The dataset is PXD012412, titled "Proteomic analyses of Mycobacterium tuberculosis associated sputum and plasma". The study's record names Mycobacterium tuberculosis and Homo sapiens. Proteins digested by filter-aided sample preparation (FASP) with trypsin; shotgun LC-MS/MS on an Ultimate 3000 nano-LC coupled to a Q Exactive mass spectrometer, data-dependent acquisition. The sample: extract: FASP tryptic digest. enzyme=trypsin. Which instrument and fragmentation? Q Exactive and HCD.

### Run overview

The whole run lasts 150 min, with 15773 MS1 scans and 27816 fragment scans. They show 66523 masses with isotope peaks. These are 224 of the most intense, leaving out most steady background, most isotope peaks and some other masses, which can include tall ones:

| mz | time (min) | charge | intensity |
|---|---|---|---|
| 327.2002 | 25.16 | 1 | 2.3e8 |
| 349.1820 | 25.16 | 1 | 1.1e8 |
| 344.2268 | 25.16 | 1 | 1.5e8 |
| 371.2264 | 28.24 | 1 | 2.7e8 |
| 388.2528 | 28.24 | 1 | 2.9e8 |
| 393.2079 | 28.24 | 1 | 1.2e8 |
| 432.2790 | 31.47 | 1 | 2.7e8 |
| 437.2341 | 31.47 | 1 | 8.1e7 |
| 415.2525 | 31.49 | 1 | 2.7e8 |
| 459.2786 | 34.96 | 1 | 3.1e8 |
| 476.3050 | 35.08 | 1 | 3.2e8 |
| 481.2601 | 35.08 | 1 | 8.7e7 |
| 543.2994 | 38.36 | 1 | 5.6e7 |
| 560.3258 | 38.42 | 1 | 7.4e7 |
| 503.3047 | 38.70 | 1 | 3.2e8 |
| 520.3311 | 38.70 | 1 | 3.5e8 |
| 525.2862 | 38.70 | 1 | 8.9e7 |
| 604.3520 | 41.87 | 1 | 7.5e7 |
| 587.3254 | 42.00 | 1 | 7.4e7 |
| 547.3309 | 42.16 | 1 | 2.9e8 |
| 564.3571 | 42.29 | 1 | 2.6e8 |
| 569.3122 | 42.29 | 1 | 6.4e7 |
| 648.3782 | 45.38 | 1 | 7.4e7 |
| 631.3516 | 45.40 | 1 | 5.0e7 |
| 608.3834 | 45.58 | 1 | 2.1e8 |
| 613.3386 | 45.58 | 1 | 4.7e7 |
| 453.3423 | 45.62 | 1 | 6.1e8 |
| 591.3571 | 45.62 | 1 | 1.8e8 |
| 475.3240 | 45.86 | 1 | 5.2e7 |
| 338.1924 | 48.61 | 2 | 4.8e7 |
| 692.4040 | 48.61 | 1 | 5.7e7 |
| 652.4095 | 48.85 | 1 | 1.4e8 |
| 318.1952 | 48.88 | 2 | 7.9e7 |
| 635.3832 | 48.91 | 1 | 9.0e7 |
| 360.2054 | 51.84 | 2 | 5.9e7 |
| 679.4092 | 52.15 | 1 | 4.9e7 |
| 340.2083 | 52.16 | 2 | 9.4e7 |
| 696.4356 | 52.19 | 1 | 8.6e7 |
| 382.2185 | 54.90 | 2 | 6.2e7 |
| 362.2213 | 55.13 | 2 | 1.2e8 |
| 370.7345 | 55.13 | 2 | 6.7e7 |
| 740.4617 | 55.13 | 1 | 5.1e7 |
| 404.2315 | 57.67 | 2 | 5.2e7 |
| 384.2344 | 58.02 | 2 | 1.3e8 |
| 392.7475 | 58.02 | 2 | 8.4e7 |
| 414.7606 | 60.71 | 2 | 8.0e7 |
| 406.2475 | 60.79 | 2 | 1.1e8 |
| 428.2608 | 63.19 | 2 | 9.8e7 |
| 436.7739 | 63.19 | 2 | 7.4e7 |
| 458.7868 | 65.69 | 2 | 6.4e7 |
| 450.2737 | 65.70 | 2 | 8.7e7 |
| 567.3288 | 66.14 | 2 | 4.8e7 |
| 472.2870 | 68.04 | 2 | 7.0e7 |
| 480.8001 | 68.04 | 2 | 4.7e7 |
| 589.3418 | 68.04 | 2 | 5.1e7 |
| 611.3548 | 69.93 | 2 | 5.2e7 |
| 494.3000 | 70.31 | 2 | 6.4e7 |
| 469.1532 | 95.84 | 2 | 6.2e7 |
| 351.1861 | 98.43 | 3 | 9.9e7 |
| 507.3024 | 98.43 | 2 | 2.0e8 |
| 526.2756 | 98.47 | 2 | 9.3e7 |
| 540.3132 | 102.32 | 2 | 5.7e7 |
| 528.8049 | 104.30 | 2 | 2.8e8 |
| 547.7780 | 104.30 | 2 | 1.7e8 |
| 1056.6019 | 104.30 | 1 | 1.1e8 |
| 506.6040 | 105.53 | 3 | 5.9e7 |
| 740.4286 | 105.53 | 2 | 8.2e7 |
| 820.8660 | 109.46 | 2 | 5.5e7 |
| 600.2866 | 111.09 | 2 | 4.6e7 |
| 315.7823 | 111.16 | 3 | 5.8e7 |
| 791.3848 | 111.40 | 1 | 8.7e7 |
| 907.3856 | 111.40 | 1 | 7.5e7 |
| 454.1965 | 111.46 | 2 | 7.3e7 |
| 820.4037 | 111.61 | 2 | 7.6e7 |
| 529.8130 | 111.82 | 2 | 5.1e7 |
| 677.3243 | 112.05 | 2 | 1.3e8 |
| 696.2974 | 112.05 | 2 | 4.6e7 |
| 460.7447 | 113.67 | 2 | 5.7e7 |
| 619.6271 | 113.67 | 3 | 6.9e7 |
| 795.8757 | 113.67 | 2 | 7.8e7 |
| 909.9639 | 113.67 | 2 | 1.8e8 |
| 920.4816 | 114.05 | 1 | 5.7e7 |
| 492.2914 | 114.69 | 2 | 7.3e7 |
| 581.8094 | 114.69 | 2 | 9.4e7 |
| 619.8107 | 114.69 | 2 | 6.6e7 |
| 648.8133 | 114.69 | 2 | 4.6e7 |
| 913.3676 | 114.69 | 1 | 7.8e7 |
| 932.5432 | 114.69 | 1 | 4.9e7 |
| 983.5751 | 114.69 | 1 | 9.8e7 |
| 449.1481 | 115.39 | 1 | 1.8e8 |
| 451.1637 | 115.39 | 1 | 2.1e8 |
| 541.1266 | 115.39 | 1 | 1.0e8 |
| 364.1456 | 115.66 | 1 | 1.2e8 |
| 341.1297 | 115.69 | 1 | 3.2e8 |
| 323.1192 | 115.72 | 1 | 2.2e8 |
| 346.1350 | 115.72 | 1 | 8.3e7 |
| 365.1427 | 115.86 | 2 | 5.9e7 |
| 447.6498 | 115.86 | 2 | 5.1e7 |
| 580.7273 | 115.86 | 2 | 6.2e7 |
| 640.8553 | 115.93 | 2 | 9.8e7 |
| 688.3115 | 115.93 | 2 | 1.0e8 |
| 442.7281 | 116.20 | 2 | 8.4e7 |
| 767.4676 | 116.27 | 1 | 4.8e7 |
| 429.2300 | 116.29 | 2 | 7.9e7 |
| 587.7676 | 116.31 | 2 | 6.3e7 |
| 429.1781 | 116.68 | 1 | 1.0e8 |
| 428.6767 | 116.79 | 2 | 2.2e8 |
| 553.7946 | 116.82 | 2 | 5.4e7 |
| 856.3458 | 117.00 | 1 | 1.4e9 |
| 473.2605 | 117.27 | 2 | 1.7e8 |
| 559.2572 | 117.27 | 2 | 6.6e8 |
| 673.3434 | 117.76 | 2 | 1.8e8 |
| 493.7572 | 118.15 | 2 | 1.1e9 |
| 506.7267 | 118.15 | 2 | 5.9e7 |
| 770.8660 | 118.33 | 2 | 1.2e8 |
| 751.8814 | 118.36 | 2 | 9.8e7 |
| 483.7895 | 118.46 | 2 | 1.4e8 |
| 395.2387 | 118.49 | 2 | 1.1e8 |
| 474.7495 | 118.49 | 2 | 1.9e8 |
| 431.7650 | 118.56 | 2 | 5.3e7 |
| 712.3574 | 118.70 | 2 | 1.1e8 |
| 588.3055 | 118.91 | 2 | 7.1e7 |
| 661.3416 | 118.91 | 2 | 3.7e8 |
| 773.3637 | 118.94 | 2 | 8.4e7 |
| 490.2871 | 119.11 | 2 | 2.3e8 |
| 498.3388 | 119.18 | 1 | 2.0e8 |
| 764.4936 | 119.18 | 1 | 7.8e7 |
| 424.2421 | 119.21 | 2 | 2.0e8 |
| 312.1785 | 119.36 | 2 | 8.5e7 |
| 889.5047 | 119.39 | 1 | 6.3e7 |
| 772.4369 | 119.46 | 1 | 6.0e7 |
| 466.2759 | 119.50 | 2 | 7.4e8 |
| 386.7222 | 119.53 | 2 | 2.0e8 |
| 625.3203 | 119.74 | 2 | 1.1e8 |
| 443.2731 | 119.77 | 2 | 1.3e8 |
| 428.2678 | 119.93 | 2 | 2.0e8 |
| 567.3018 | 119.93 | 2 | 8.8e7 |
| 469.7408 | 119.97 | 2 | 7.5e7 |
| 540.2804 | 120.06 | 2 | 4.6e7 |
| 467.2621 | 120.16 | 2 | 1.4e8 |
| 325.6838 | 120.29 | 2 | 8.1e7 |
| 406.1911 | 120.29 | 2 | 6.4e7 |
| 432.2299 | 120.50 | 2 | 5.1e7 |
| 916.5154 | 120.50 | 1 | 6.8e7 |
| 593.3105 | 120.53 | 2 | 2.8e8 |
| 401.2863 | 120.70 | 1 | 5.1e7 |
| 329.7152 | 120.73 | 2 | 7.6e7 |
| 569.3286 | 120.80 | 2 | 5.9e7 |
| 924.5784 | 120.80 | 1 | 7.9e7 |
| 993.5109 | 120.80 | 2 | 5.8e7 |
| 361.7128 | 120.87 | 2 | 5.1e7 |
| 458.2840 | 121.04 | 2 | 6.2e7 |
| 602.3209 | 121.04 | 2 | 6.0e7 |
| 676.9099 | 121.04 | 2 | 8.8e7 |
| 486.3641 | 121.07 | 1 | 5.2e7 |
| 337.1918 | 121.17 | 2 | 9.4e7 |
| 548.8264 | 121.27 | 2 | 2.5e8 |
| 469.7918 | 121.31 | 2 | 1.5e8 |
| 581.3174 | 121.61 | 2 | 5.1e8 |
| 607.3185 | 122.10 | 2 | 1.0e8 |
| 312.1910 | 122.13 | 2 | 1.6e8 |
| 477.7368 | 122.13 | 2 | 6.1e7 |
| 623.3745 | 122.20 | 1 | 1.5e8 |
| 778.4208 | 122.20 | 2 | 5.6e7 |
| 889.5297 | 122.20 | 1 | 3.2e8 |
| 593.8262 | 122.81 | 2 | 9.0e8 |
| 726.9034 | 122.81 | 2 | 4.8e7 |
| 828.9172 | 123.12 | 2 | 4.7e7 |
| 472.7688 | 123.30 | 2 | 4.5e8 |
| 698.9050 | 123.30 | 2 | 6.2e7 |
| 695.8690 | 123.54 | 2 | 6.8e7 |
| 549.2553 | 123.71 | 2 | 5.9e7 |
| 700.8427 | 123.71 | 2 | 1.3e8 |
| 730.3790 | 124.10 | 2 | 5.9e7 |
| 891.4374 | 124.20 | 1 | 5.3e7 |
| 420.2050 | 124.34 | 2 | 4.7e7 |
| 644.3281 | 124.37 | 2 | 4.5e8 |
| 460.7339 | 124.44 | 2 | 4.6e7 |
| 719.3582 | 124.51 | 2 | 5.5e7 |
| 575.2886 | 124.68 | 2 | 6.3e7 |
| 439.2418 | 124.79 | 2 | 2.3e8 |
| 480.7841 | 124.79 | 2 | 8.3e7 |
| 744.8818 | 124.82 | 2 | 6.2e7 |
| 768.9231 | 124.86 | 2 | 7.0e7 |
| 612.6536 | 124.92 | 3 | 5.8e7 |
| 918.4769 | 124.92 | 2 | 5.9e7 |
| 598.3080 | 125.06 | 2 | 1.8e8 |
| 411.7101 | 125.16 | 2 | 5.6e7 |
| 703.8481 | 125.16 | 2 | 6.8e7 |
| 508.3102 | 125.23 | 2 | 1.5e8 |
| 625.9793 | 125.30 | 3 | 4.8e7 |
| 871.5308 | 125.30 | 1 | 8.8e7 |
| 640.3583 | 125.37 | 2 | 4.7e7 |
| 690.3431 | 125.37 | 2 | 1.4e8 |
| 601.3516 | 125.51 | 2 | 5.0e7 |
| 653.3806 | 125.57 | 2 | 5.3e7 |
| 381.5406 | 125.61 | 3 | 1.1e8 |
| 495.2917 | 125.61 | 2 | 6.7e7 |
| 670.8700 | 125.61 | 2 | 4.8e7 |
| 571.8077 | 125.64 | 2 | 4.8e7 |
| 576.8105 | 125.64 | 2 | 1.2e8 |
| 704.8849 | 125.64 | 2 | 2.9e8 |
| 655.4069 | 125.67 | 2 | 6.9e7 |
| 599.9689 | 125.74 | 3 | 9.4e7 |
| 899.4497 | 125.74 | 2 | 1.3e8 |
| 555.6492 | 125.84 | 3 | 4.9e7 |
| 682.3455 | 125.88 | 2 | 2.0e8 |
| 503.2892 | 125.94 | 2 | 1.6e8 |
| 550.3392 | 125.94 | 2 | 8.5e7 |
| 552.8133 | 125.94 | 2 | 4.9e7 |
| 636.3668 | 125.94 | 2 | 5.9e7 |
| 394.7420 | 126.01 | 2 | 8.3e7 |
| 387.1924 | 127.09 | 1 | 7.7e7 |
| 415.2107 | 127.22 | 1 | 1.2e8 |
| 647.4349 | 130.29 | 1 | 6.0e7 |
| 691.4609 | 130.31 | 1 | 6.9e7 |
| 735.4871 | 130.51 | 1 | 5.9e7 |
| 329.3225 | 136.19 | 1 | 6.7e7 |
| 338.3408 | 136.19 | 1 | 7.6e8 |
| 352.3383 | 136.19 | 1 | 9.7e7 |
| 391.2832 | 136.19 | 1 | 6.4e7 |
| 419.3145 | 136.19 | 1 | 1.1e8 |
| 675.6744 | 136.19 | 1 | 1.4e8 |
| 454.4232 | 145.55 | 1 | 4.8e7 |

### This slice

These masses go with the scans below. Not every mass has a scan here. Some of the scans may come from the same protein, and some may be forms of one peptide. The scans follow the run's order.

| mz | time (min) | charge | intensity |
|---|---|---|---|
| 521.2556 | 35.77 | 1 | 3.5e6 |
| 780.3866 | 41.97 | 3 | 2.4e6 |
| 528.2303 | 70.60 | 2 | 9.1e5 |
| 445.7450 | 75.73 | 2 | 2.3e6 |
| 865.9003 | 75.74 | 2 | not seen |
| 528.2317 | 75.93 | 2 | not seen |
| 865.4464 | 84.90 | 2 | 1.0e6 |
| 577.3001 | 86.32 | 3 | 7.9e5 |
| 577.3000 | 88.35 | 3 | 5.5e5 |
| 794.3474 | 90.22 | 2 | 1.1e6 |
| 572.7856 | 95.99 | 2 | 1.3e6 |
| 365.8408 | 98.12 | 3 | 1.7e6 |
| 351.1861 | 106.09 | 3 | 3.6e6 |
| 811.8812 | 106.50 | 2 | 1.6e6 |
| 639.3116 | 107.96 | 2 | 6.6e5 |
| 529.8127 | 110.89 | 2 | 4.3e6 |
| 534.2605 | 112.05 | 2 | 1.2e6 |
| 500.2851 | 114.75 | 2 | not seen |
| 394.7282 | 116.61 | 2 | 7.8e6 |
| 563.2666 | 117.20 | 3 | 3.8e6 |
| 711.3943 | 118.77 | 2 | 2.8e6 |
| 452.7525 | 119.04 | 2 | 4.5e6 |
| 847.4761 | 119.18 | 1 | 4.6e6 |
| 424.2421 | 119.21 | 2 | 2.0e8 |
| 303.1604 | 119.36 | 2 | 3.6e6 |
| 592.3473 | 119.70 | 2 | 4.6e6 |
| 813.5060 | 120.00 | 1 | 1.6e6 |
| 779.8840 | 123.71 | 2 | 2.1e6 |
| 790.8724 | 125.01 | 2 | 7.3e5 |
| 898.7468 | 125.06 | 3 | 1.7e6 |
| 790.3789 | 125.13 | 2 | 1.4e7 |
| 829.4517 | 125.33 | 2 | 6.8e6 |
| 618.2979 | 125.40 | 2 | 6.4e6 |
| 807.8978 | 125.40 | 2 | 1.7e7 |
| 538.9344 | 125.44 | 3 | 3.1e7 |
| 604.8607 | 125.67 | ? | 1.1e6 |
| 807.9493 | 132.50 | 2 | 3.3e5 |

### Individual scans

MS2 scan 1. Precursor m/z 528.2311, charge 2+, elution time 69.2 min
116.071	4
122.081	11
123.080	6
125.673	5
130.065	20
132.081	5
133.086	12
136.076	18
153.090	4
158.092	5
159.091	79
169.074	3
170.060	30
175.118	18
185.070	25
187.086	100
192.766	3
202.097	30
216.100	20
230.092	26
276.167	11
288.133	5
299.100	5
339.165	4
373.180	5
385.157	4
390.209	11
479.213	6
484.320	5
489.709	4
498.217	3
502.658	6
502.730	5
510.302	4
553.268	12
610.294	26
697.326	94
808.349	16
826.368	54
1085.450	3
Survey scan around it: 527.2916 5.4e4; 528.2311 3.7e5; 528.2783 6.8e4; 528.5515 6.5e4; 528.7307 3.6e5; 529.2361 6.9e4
Best candidate: WTSC(+57.02)STGTR
Reliability: 0.40
Labelled peaks:
- 158.09: y1-NH3
- 159.09: W immonium
- 175.12: y1
- 276.17: y2
- 288.13: b2

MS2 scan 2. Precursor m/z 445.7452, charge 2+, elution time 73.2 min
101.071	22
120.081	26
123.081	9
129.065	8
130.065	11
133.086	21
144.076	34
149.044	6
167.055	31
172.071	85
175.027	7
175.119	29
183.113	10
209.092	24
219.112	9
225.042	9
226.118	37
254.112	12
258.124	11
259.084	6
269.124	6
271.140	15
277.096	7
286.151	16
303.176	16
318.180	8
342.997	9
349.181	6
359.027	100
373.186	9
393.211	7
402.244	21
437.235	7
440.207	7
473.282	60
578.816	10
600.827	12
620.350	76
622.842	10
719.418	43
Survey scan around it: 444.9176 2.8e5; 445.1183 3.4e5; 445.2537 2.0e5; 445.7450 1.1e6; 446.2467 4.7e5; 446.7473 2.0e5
Best candidate: (+43.01)-QVFAVQR
Reliability: 0.90
Labelled peaks:
- 101.07: Q immonium
- 120.08: F immonium
- 144.08: a1
- 172.07: b1
- 175.12: y1
- 219.11: int. FA
- 254.11: b2-NH3
- 271.14: b2
- 286.15: y2-NH3
- 303.18: y2
- 318.18: int. VFA
- 402.24: y3
- 437.24: precursor-NH3^2
- 473.28: y4
- 620.35: y5
- 719.42: y6

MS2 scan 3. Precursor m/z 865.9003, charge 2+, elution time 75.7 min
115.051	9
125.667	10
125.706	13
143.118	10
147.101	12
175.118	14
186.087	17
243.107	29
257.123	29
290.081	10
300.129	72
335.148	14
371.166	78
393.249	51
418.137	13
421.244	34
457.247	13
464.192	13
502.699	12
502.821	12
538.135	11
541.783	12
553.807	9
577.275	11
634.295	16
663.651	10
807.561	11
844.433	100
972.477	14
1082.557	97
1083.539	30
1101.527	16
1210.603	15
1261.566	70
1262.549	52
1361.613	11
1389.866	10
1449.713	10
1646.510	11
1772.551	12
Best candidate: (+43.01)-AAGGAVC(+57.02)EQPLGLEC(+57.02)R
Reliability: 0.90
Labelled peaks:
- 115.05: b1
- 175.12: y1
- 186.09: b2
- 243.11: b3
- 257.12: int. AGGA
- 290.08: int. C(+57.02)E
- 300.13: b4
- 335.15: y2
- 371.17: b5
- 418.14: int. C(+57.02)EQ
- 464.19: y3
- 577.28: y4
- 634.30: y5
- 844.43: y7
- 1101.53: y9
- 1261.57: y10

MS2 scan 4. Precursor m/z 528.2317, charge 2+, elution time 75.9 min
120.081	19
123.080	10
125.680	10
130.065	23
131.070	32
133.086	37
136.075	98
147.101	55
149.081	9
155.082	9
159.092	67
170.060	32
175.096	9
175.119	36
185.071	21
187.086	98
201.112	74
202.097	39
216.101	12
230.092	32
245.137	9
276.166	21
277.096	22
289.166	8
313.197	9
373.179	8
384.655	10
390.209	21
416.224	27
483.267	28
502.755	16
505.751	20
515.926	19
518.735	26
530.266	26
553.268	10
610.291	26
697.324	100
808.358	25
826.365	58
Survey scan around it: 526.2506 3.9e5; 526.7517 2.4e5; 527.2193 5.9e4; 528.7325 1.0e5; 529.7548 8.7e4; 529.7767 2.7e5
Best candidate: WTSC(+57.02)STGTR
Reliability: 0.30
Labelled peaks:
- 159.09: W immonium
- 175.12: y1
- 276.17: y2
- 416.22: y4-H2O

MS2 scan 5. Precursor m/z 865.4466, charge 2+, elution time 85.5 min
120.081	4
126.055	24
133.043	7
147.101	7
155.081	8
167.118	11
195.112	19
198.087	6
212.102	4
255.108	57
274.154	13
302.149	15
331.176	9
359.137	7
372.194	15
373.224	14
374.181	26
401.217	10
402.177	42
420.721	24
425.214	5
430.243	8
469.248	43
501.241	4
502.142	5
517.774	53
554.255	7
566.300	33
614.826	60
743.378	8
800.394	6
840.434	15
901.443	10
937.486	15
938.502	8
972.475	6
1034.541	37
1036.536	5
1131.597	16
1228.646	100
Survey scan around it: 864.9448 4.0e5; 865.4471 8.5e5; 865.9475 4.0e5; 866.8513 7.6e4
Best candidate: unidentified

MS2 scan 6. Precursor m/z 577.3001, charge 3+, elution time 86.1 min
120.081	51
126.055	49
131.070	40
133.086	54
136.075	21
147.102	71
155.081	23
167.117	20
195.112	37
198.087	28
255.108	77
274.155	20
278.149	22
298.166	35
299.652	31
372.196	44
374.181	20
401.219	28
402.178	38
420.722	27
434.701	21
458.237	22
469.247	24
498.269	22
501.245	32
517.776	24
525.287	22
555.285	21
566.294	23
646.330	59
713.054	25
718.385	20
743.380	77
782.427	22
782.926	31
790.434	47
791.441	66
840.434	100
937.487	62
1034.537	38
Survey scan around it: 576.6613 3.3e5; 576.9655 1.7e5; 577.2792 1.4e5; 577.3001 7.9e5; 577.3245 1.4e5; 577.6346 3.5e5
Best candidate: SPYRRPGM(+15.99)GWPRPR selected as M+1
Reliability: 0.25
Runners-up: WNTHRPAPWHALSR selected as M+1 (0.20)
The fragments do not clearly separate these candidates.
Labelled peaks, assuming the first:
- 136.08: Y immonium
- 458.24: y7^2

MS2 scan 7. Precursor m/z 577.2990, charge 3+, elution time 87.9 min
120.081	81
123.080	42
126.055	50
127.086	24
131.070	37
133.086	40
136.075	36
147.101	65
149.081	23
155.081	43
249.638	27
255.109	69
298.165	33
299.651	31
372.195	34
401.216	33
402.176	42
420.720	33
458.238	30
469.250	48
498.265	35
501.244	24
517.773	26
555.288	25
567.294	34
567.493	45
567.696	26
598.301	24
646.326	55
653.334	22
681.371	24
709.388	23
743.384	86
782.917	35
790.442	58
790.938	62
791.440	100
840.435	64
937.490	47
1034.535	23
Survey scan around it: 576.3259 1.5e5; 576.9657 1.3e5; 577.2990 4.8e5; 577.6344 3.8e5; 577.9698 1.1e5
Best candidate: no peptide assigned

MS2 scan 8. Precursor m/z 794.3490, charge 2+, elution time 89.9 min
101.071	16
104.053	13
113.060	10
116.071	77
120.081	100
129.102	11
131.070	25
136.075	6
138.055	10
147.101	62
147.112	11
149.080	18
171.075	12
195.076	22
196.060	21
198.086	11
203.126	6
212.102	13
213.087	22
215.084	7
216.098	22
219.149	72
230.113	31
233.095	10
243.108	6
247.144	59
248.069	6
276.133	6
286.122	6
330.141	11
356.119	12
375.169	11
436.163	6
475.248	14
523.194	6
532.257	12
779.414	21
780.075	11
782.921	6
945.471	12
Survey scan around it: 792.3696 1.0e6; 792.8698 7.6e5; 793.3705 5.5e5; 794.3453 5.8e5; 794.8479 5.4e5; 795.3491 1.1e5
Best candidate: FVMTAASC(+57.02)FQSQNP
Reliability: 0.60
Labelled peaks:
- 101.07: Q immonium
- 104.05: M immonium
- 116.07: y1
- 120.08: F immonium
- 198.09: int. QS-H2O
- 212.10: y2-H2O
- 213.09: y2-NH3
- 215.08: int. MT-H2O
- 216.10: int. QS
- 219.15: a2
- 230.11: y2
- 233.10: int. MT
- 243.11: int. QN
- 247.14: b2
- 248.07: int. SC(+57.02)
- 276.13: int. FQ
- 330.14: int. SQN
- 375.17: int. MTAA
- 436.16: int. C(+57.02)FQ
- 523.19: int. SC(+57.02)FQ
- 532.26: b5-H2O

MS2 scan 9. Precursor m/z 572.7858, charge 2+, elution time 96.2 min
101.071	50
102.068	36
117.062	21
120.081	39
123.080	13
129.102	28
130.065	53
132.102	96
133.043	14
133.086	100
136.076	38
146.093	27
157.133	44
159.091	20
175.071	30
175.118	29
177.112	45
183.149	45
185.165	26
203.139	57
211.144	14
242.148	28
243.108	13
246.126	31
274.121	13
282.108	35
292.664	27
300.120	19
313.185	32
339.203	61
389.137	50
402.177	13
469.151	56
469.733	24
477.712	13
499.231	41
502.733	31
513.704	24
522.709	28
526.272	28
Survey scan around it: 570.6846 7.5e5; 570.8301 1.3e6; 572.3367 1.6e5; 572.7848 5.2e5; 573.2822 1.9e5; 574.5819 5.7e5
Best candidate: DSPIQC(+57.02)IQAI
Reliability: 0.50
Labelled peaks:
- 101.07: Q immonium
- 132.10: y1
- 133.04: C(cam) immonium
- 175.07: a2
- 203.14: y2
- 282.11: b3-H2O
- 300.12: b3
- 313.19: y3-H2O

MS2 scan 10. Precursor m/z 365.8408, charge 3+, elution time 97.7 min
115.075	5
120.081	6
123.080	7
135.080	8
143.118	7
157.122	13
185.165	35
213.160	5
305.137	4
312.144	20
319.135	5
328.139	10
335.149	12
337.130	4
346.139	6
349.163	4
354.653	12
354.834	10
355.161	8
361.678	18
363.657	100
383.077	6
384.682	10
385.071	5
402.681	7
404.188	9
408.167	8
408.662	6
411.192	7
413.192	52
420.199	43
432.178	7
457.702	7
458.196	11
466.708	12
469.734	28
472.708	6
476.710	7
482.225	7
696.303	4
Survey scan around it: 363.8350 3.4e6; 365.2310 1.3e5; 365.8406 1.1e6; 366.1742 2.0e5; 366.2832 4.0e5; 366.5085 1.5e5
Best candidate: SVNVAESM(+15.99)SR
Reliability: 0.45
Labelled peaks:
- 696.30: y6

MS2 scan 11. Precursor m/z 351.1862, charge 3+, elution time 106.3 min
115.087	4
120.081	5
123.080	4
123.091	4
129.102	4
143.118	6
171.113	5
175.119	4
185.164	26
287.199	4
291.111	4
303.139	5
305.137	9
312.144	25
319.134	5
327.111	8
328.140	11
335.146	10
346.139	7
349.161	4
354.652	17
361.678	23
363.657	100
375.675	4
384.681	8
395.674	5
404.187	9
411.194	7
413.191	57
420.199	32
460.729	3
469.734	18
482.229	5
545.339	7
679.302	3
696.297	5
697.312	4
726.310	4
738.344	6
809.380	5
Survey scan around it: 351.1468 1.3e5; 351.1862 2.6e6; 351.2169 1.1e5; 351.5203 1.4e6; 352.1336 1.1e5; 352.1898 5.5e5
Best candidate: none found

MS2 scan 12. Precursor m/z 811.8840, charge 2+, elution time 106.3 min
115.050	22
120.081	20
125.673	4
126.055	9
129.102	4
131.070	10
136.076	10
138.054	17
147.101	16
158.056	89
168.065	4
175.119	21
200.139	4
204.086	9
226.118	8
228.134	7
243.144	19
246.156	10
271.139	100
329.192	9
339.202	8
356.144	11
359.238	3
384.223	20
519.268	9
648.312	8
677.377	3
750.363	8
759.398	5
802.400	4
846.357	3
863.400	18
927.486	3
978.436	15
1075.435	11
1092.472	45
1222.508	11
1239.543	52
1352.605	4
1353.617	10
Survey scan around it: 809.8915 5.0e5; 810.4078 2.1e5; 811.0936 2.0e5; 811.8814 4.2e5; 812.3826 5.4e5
Best candidate: (+43.01)-NLLFNDNTEC(+57.02)LAR
Reliability: 0.90
Labelled peaks:
- 120.08: F immonium
- 158.06: b1
- 175.12: y1
- 243.14: a2
- 246.16: y2
- 271.14: b2
- 359.24: y3
- 384.22: b3
- 519.27: y4
- 648.31: y5
- 863.40: y7
- 978.44: y8
- 1075.44: y9-NH3
- 1092.47: y9
- 1222.51: y10-NH3
- 1239.54: y10

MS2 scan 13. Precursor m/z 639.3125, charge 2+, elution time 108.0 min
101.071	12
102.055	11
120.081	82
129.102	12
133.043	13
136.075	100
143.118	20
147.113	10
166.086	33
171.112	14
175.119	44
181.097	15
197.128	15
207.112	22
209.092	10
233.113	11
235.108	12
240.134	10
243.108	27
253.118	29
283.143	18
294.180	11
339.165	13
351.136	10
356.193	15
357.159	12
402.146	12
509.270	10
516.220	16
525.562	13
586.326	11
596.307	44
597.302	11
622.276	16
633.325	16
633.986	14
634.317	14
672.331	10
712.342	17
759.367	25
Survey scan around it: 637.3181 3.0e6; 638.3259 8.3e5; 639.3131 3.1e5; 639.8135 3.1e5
Best candidate: NQLC(+57.02)PVIEASF
Reliability: 0.99
Labelled peaks:
- 101.07: Q immonium
- 102.06: E immonium
- 120.08: F immonium
- 133.04: C(cam) immonium
- 166.09: y1
- 235.11: y2-H2O
- 243.11: b2
- 253.12: y2
- 339.17: b3-NH3
- 356.19: b3
- 357.16: int. C(+57.02)PV
- 516.22: b4
- 712.34: b6

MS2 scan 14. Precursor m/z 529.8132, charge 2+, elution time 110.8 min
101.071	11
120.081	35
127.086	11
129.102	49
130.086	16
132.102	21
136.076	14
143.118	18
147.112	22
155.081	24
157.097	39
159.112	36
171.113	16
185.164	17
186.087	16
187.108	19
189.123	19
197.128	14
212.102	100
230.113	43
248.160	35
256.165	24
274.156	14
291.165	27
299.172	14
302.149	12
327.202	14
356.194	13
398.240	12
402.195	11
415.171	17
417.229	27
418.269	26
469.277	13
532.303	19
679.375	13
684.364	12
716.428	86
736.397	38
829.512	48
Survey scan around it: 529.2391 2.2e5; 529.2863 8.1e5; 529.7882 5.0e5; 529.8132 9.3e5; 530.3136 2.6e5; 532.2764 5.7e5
Best candidate: (+43.01)-SVLGQLGITK
Reliability: 0.85
Labelled peaks:
- 101.07: Q immonium
- 129.10: y1-H2O
- 130.09: y1-NH3
- 147.11: y1
- 212.10: b2-H2O
- 230.11: b2
- 248.16: y2
- 299.17: int. LGQ
- 356.19: int. GQLG
- 398.24: int. VLGQ
- 418.27: y4
- 716.43: y7
- 829.51: y8

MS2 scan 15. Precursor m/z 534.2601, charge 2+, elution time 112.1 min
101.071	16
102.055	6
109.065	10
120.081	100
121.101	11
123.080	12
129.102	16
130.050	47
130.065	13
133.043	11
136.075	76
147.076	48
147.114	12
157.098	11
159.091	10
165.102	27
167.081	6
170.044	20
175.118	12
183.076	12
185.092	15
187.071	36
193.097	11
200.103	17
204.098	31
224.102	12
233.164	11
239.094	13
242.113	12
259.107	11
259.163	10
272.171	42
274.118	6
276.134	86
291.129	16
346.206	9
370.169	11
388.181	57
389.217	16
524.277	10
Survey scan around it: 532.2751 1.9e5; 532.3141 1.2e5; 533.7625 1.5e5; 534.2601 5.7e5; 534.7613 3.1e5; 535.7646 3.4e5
Best candidate: FQLFGSPSGQ
Reliability: 0.99
Labelled peaks:
- 101.07: Q immonium
- 120.08: F immonium
- 130.05: y1-NH3
- 147.08: y1
- 157.10: int. SP-CO
- 167.08: int. SP-H2O
- 185.09: int. SP
- 187.07: y2-NH3
- 204.10: y2
- 224.10: int. GSP-H2O
- 242.11: int. GSP
- 259.11: b2-NH3
- 276.13: b2
- 291.13: y3
- 370.17: y4-H2O
- 388.18: y4
- 389.22: b3

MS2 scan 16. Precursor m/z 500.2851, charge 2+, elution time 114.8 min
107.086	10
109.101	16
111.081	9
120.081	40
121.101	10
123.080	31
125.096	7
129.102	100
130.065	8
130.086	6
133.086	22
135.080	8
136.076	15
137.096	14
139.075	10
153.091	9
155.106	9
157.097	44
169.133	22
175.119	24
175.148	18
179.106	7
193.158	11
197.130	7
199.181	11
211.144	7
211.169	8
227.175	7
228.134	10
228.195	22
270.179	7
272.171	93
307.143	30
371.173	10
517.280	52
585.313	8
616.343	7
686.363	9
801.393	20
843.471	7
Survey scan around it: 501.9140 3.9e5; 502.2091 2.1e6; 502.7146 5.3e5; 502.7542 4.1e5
Best candidate: (+43.01)-ILNVPLC(+57.02)K
Reliability: 0.90
Labelled peaks:
- 129.10: a1
- 130.09: y1-NH3
- 157.10: b1
- 270.18: b2
- 307.14: y2
- 371.17: int. PLC(+57.02)
- 517.28: y4
- 616.34: y5
- 843.47: y7

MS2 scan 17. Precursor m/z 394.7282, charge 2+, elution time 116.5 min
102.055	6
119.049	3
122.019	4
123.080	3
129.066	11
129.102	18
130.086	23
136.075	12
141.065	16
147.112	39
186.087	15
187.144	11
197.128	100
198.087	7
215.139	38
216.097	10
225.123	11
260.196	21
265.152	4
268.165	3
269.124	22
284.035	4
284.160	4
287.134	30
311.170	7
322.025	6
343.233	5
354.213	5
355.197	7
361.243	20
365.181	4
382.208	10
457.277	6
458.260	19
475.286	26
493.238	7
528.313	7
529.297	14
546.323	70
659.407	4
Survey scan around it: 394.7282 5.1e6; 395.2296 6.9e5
Best candidate: ELANTIK
Reliability: 0.99
Labelled peaks:
- 102.06: a1
- 129.10: y1-H2O
- 130.09: y1-NH3
- 147.11: y1
- 186.09: int. AN
- 198.09: int. NT-H2O
- 215.14: a2
- 216.10: int. NT
- 225.12: b2-H2O
- 260.20: y2
- 265.15: y5-NH3^2
- 269.12: int. ANT-H2O
- 287.13: int. ANT
- 343.23: y3-H2O
- 361.24: y3
- 457.28: y4-H2O
- 458.26: y4-NH3
- 475.29: y4
- 528.31: y5-H2O
- 529.30: y5-NH3
- 546.32: y5
- 659.41: y6

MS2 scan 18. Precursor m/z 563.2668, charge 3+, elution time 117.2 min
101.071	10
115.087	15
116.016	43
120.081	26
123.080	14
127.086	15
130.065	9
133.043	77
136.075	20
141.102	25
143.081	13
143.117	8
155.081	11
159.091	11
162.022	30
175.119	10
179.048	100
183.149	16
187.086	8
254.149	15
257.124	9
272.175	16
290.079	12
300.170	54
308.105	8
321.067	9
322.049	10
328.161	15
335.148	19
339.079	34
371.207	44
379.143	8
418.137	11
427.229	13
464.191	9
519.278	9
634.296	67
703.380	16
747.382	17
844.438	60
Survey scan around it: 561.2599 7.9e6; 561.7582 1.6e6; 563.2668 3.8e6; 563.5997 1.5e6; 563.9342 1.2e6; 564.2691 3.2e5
Compared with scan 3, this peptide measures about 43.01 Da lighter. The peaks in common include scan 3's y1, y2, y3, y5 and y7. Moved by the same mass: scan 3's b2 to 143.08, b4 to 257.12, b5 to 328.16.
Best candidate: AAGGAVC(+57.02)EQPLGLEC(+57.02)R
Reliability: 0.99
Labelled peaks:
- 101.07: Q immonium
- 115.09: a2
- 133.04: C(cam) immonium
- 143.08: b2
- 175.12: y1
- 257.12: b4
- 328.16: b5
- 335.15: y2
- 418.14: int. C(+57.02)EQ
- 427.23: b6
- 464.19: y3
- 634.30: y5
- 747.38: y6
- 844.44: y7

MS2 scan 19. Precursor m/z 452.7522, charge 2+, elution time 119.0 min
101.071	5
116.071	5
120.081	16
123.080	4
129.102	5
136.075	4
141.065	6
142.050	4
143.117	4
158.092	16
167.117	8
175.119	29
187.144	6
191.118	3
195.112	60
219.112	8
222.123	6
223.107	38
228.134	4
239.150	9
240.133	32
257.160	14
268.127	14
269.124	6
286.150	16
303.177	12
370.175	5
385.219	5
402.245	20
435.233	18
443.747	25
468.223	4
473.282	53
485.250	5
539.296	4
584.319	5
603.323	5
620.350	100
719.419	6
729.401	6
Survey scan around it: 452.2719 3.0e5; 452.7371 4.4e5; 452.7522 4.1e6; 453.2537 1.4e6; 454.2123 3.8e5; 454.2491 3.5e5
Against scan 2, this peptide measures about 14.01 Da heavier. Shared peaks include scan 2's y1, y2, y3, y4, y5 and y6.
Best candidate: (+57.02)-QVFAVQR
Reliability: 0.85
Labelled peaks:
- 101.07: Q immonium
- 120.08: F immonium
- 158.09: a1
- 175.12: y1
- 191.12: int. FA-CO
- 219.11: int. FA
- 228.13: int. VQ
- 257.16: a2
- 268.13: b2-NH3
- 286.15: y2-NH3
- 303.18: y2
- 385.22: y3-NH3
- 402.25: y3
- 443.75: precursor-H2O^2
- 473.28: y4
- 485.25: b4-H2O
- 584.32: b5-H2O
- 603.32: y5-NH3
- 620.35: y5
- 719.42: y6

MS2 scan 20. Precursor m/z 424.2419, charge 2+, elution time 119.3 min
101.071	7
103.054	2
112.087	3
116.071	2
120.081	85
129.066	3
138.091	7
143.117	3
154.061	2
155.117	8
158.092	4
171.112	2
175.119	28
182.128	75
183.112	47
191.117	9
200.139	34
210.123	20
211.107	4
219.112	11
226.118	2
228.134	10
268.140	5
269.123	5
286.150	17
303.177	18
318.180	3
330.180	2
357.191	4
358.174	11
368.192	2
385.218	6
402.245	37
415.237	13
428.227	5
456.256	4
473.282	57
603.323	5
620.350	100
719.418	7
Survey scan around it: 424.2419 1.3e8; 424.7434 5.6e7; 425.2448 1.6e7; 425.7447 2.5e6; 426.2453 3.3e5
Compared with scan 19, this peptide measures about 57.02 Da lighter. Recurring here: scan 19's y1, y2, y3, y4, y5 and y6.
Best candidate: QVFAVQR
Reliability: 0.99
Labelled peaks:
- 101.07: a1
- 112.09: R-NH3 immonium
- 120.08: F immonium
- 143.12: int. AV-CO
- 158.09: y1-NH3
- 171.11: int. AV
- 175.12: y1
- 191.12: int. FA-CO
- 200.14: a2
- 210.12: b2-H2O
- 211.11: b2-NH3
- 219.11: int. FA
- 228.13: b2
- 286.15: y2-NH3
- 303.18: y2
- 318.18: int. VFA
- 357.19: b3-H2O
- 358.17: b3-NH3
- 385.22: y3-NH3
- 402.25: y3
- 415.24: precursor-H2O^2
- 428.23: b4-H2O
- 456.26: y4-NH3
- 473.28: y4
- 603.32: y5-NH3
- 620.35: y5
- 719.42: y6

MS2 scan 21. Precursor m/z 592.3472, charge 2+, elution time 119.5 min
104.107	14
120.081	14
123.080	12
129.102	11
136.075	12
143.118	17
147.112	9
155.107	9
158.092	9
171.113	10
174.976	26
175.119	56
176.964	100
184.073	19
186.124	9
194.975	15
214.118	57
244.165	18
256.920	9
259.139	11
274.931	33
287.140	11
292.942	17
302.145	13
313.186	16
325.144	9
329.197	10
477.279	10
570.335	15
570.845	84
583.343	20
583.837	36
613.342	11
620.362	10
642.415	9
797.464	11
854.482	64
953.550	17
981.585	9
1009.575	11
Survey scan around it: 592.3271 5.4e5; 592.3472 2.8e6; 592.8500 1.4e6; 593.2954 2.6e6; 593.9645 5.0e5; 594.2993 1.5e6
Best candidate: (+43.01)-GLVGSRPVVTR
Reliability: 0.35
Labelled peaks:
- 158.09: y1-NH3
- 175.12: y1
- 186.12: a2
- 214.12: b2
- 259.14: y2-NH3
- 313.19: b3
- 477.28: y9-NH3^2
- 583.34: precursor-H2O^2
- 583.84: precursor-NH3^2
- 613.34: b6
- 797.46: y7-NH3
- 854.48: y8-NH3
- 953.55: y9-NH3
- 981.59: a10
- 1009.58: b10

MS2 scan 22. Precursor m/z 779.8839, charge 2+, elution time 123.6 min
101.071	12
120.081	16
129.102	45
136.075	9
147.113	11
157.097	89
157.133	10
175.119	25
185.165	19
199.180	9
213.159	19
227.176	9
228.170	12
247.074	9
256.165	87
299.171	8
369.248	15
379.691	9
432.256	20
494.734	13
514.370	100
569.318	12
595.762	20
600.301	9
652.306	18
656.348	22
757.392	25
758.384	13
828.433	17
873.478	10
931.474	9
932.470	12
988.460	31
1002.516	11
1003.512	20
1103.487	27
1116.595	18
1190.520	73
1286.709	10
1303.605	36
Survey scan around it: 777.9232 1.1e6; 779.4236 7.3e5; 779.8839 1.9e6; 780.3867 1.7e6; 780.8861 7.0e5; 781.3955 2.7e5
Best candidate: (+43.01)-LVLSDC(+57.02)ATSHGSLR
Reliability: 0.85
Labelled peaks:
- 129.10: a1
- 157.10: b1
- 175.12: y1
- 185.17: int. VL-CO
- 213.16: int. VL
- 228.17: a2
- 256.17: b2
- 369.25: b3
- 432.26: y4
- 494.73: y9^2
- 569.32: y5
- 595.76: y11^2
- 652.31: y12^2
- 656.35: y6
- 757.39: y7
- 828.43: y8
- 988.46: y9
- 1103.49: y10
- 1190.52: y11
- 1303.61: y12

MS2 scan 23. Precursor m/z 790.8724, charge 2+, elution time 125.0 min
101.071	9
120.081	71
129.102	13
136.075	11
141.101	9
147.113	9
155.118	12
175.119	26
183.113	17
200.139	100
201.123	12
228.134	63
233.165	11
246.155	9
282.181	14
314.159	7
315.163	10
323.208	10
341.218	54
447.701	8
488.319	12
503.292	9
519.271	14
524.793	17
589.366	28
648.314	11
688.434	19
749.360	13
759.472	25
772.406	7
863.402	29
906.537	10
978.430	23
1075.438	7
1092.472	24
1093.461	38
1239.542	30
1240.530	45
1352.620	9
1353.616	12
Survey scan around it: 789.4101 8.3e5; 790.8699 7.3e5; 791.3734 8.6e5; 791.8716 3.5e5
Relative to scan 12, this peptide measures about 42.02 Da lighter. Recurring here: that scan's y1, y2, y4, y5, y7 and y8.
Best candidate: NLLFN(+0.98)DNTEC(+57.02)LAR
Reliability: 0.95
Labelled peaks:
- 120.08: F immonium
- 175.12: y1
- 200.14: a2
- 228.13: b2
- 246.16: y2
- 323.21: b3-H2O
- 341.22: b3
- 519.27: y4
- 648.31: y5
- 749.36: y6
- 863.40: y7
- 978.43: y8
- 1075.44: y9-H2O
- 1093.46: y9
- 1240.53: y10
- 1353.62: y11

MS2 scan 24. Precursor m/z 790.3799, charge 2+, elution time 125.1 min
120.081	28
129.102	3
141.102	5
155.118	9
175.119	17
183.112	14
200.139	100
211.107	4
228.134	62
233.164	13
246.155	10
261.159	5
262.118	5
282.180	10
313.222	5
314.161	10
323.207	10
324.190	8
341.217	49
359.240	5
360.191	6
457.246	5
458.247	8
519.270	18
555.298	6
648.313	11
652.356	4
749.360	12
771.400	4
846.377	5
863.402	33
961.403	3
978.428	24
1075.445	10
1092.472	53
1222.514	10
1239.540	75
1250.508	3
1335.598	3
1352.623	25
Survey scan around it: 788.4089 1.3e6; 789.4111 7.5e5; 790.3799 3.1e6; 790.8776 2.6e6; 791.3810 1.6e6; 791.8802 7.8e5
Compared with scan 23, this peptide measures about 0.98 Da lighter. Shared peaks include that scan's b3, y1, y2, y4, y5, y6, y7 and y8. Shifted by that mass: that scan's y9 to 1092.47, y10 to 1239.54, y11 to 1352.62.
Best candidate: NLLFNDNTEC(+57.02)LAR
Reliability: 0.99
Labelled peaks:
- 120.08: F immonium
- 175.12: y1
- 200.14: a2
- 211.11: b2-NH3
- 228.13: b2
- 233.16: int. LF-CO
- 246.16: y2
- 261.16: int. LF
- 262.12: int. FN
- 313.22: a3
- 323.21: b3-H2O
- 324.19: b3-NH3
- 341.22: b3
- 359.24: y3
- 519.27: y4
- 648.31: y5
- 749.36: y6
- 846.38: y7-NH3
- 863.40: y7
- 961.40: y8-NH3
- 978.43: y8
- 1075.45: y9-NH3
- 1092.47: y9
- 1222.51: y10-NH3
- 1239.54: y10
- 1335.60: y11-NH3
- 1352.62: y11

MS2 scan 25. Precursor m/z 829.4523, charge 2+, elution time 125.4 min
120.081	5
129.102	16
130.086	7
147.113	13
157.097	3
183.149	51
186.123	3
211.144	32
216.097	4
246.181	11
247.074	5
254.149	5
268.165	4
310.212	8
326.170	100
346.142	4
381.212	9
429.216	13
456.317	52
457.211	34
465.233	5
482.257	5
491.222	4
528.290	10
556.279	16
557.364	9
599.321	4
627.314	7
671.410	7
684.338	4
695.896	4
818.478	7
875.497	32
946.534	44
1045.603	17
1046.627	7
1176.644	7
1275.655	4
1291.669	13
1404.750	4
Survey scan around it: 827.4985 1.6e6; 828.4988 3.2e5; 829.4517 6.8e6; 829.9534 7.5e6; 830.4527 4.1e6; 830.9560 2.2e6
Best candidate: (+43.01)-IPLDMVAGFNTPLVK
Reliability: 0.80
Labelled peaks:
- 120.08: F immonium
- 129.10: a1
- 130.09: y1-NH3
- 147.11: y1
- 157.10: b1
- 183.15: int. PL-CO
- 211.14: int. PL
- 216.10: int. NT
- 246.18: y2
- 247.07: int. DM
- 254.15: b2
- 310.21: int. PLV
- 326.17: int. PLD
- 346.14: int. DMV
- 456.32: y4
- 457.21: int. PLDM
- 482.26: b4
- 556.28: int. PLDMV
- 557.36: y5
- 627.31: int. PLDMVA
- 671.41: y6
- 818.48: y7
- 875.50: y8
- 946.53: y9
- 1045.60: y10
- 1176.64: y11
- 1291.67: y12
- 1404.75: y13

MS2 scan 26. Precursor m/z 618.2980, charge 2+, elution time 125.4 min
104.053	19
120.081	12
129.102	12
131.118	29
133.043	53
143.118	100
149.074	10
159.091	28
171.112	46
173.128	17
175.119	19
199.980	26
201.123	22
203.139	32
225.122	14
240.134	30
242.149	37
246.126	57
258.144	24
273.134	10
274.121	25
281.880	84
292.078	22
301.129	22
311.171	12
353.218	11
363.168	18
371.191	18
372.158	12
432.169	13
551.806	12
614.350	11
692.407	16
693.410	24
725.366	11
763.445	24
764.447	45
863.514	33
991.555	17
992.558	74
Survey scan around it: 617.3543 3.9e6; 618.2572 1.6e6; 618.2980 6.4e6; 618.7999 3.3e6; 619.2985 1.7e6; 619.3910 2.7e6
Best candidate: GISLANWMC(+57.02)LA
Reliability: 0.70
Labelled peaks:
- 104.05: M immonium
- 133.04: C(cam) immonium
- 143.12: a2
- 159.09: W immonium
- 171.11: b2
- 203.14: y2
- 240.13: b3-H2O
- 258.14: b3
- 353.22: b4-H2O
- 363.17: y3
- 432.17: int. NWM
- 725.37: b7-NH3

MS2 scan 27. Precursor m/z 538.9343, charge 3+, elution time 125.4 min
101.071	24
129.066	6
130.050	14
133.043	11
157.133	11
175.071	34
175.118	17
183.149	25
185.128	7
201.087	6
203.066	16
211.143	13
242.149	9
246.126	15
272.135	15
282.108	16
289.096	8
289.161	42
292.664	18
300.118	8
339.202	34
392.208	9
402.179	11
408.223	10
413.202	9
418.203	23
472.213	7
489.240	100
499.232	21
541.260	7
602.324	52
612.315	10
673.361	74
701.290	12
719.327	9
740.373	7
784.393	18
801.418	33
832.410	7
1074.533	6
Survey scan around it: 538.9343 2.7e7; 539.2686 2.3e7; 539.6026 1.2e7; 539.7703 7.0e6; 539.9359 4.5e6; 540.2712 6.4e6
Best candidate: DSPIQC(+57.02)IQAIAENR
Reliability: 0.99
Labelled peaks:
- 101.07: Q immonium
- 133.04: C(cam) immonium
- 157.13: int. AI-CO
- 175.07: a2
- 175.12: y1
- 183.15: int. PI-CO
- 185.13: int. AI
- 201.09: int. AE
- 203.07: b2
- 211.14: int. PI
- 242.15: int. IQ
- 272.14: y2-NH3
- 282.11: b3-H2O
- 289.10: int. QC(+57.02)
- 289.16: y2
- 292.66: y5-H2O^2
- 300.12: b3
- 339.20: int. PIQ
- 392.21: y7-H2O^2
- 402.18: int. IQC(+57.02)
- 413.20: b4
- 418.20: y3
- 472.21: y4-NH3
- 489.24: y4
- 499.23: int. PIQC(+57.02)
- 541.26: b5
- 602.32: y5
- 612.32: int. PIQC(+57.02)I
- 673.36: y6
- 701.29: b6
- 740.37: int. PIQC(+57.02)IQ
- 784.39: y7-NH3
- 801.42: y7
- 1074.53: y9

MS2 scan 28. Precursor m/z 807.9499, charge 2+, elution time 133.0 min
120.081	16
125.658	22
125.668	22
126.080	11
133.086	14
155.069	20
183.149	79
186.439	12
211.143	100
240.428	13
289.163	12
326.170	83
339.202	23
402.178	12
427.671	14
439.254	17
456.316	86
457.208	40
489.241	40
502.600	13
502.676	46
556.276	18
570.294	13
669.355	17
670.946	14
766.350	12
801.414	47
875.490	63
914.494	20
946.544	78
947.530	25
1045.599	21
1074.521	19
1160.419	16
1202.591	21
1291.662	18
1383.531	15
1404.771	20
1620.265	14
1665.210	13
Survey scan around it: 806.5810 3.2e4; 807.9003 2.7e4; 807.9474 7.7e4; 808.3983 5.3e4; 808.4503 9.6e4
Best candidate: IPLDMVAGFNTPLVK
Reliability: 0.99
Labelled peaks:
- 120.08: F immonium
- 183.15: a2
- 211.14: b2
- 326.17: int. PLD
- 439.25: b4
- 456.32: y4
- 457.21: int. PLDM
- 556.28: int. PLDMV
- 570.29: b5
- 669.36: b6
- 875.49: y8
- 946.54: y9
- 1045.60: y10
- 1291.66: y12

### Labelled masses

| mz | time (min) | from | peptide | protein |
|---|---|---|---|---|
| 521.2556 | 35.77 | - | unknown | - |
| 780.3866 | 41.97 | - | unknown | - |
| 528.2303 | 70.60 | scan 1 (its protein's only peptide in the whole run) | WTSC(+57.02)STGTR (only a guess) | ophA1, if the peptide is right (rests on one peptide) |
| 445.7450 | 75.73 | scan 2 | (+43.01)-QVFAVQR | ELANE |
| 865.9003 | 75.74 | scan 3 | (+43.01)-AAGGAVC(+57.02)EQPLGLEC(+57.02)R | MUC5B |
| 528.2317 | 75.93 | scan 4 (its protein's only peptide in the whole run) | WTSC(+57.02)STGTR (only a guess) | ophA1, if the peptide is right (rests on one peptide) |
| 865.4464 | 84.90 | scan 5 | unknown | - |
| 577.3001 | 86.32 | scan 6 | SPYRRPGM(+15.99)GWPRPR selected as M+1 (only a guess) | - |
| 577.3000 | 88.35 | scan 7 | unknown | - |
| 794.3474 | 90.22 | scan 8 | FVMTAASC(+57.02)FQSQNP (uncertain) | AZU1, if the peptide is right |
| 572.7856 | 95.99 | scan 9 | DSPIQC(+57.02)IQAI (only a guess) | LTF, if the peptide is right |
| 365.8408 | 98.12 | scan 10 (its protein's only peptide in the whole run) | SVNVAESM(+15.99)SR (only a guess) | CMYA5, if the peptide is right (rests on one peptide) |
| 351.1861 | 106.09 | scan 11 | unknown | - |
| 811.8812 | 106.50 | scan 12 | (+43.01)-NLLFNDNTEC(+57.02)LAR | LTF |
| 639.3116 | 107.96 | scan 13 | NQLC(+57.02)PVIEASF | BPIFB1 |
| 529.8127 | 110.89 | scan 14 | (+43.01)-SVLGQLGITK | SERPINA1 |
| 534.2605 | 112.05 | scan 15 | FQLFGSPSGQ | LTF |
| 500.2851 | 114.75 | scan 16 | (+43.01)-ILNVPLC(+57.02)K | FOLR3 |
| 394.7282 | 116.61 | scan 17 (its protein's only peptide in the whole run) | ELANTIK | S100A12 (rests on one peptide) |
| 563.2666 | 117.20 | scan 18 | AAGGAVC(+57.02)EQPLGLEC(+57.02)R | MUC5B |
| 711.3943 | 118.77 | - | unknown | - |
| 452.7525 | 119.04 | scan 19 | (+57.02)-QVFAVQR | ELANE |
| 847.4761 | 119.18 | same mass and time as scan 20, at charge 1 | QVFAVQR | ELANE |
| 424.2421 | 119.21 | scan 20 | QVFAVQR | ELANE |
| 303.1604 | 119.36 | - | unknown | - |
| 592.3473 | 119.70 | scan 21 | (+43.01)-GLVGSRPVVTR (only a guess) | MUC5B, if the peptide is right |
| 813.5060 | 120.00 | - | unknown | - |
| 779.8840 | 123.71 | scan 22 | (+43.01)-LVLSDC(+57.02)ATSHGSLR | BPIFB1 |
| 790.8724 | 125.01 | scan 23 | NLLFN(+0.98)DNTEC(+57.02)LAR | LTF |
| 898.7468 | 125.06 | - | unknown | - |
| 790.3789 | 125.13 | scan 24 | NLLFNDNTEC(+57.02)LAR | LTF |
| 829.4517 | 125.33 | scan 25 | (+43.01)-IPLDMVAGFNTPLVK (uncertain) | BPIFB1, if the peptide is right |
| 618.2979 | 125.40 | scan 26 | GISLANWMC(+57.02)LA (uncertain) | LYZ, if the peptide is right |
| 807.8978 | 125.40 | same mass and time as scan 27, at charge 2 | DSPIQC(+57.02)IQAIAENR | LTF |
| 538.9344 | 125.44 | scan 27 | DSPIQC(+57.02)IQAIAENR | LTF |
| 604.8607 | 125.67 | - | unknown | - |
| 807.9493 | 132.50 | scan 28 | IPLDMVAGFNTPLVK | BPIFB1 |

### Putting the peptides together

- Scans 12, 15, 23, 24 and 27: 3 peptides of Lactotransferrin (LTF, P02788). These scans cover residues 59-72, 305-314 and 659-671 of its 710 residues. Scan 9 may belong here too.
- Scans 13, 22 and 28: 3 peptides of BPI fold-containing family B member 1 (BPIFB1, Q8TDL5). These scans cover residues 112-126, 153-166 and 198-208 of its 484 residues. Scan 25 may belong here too.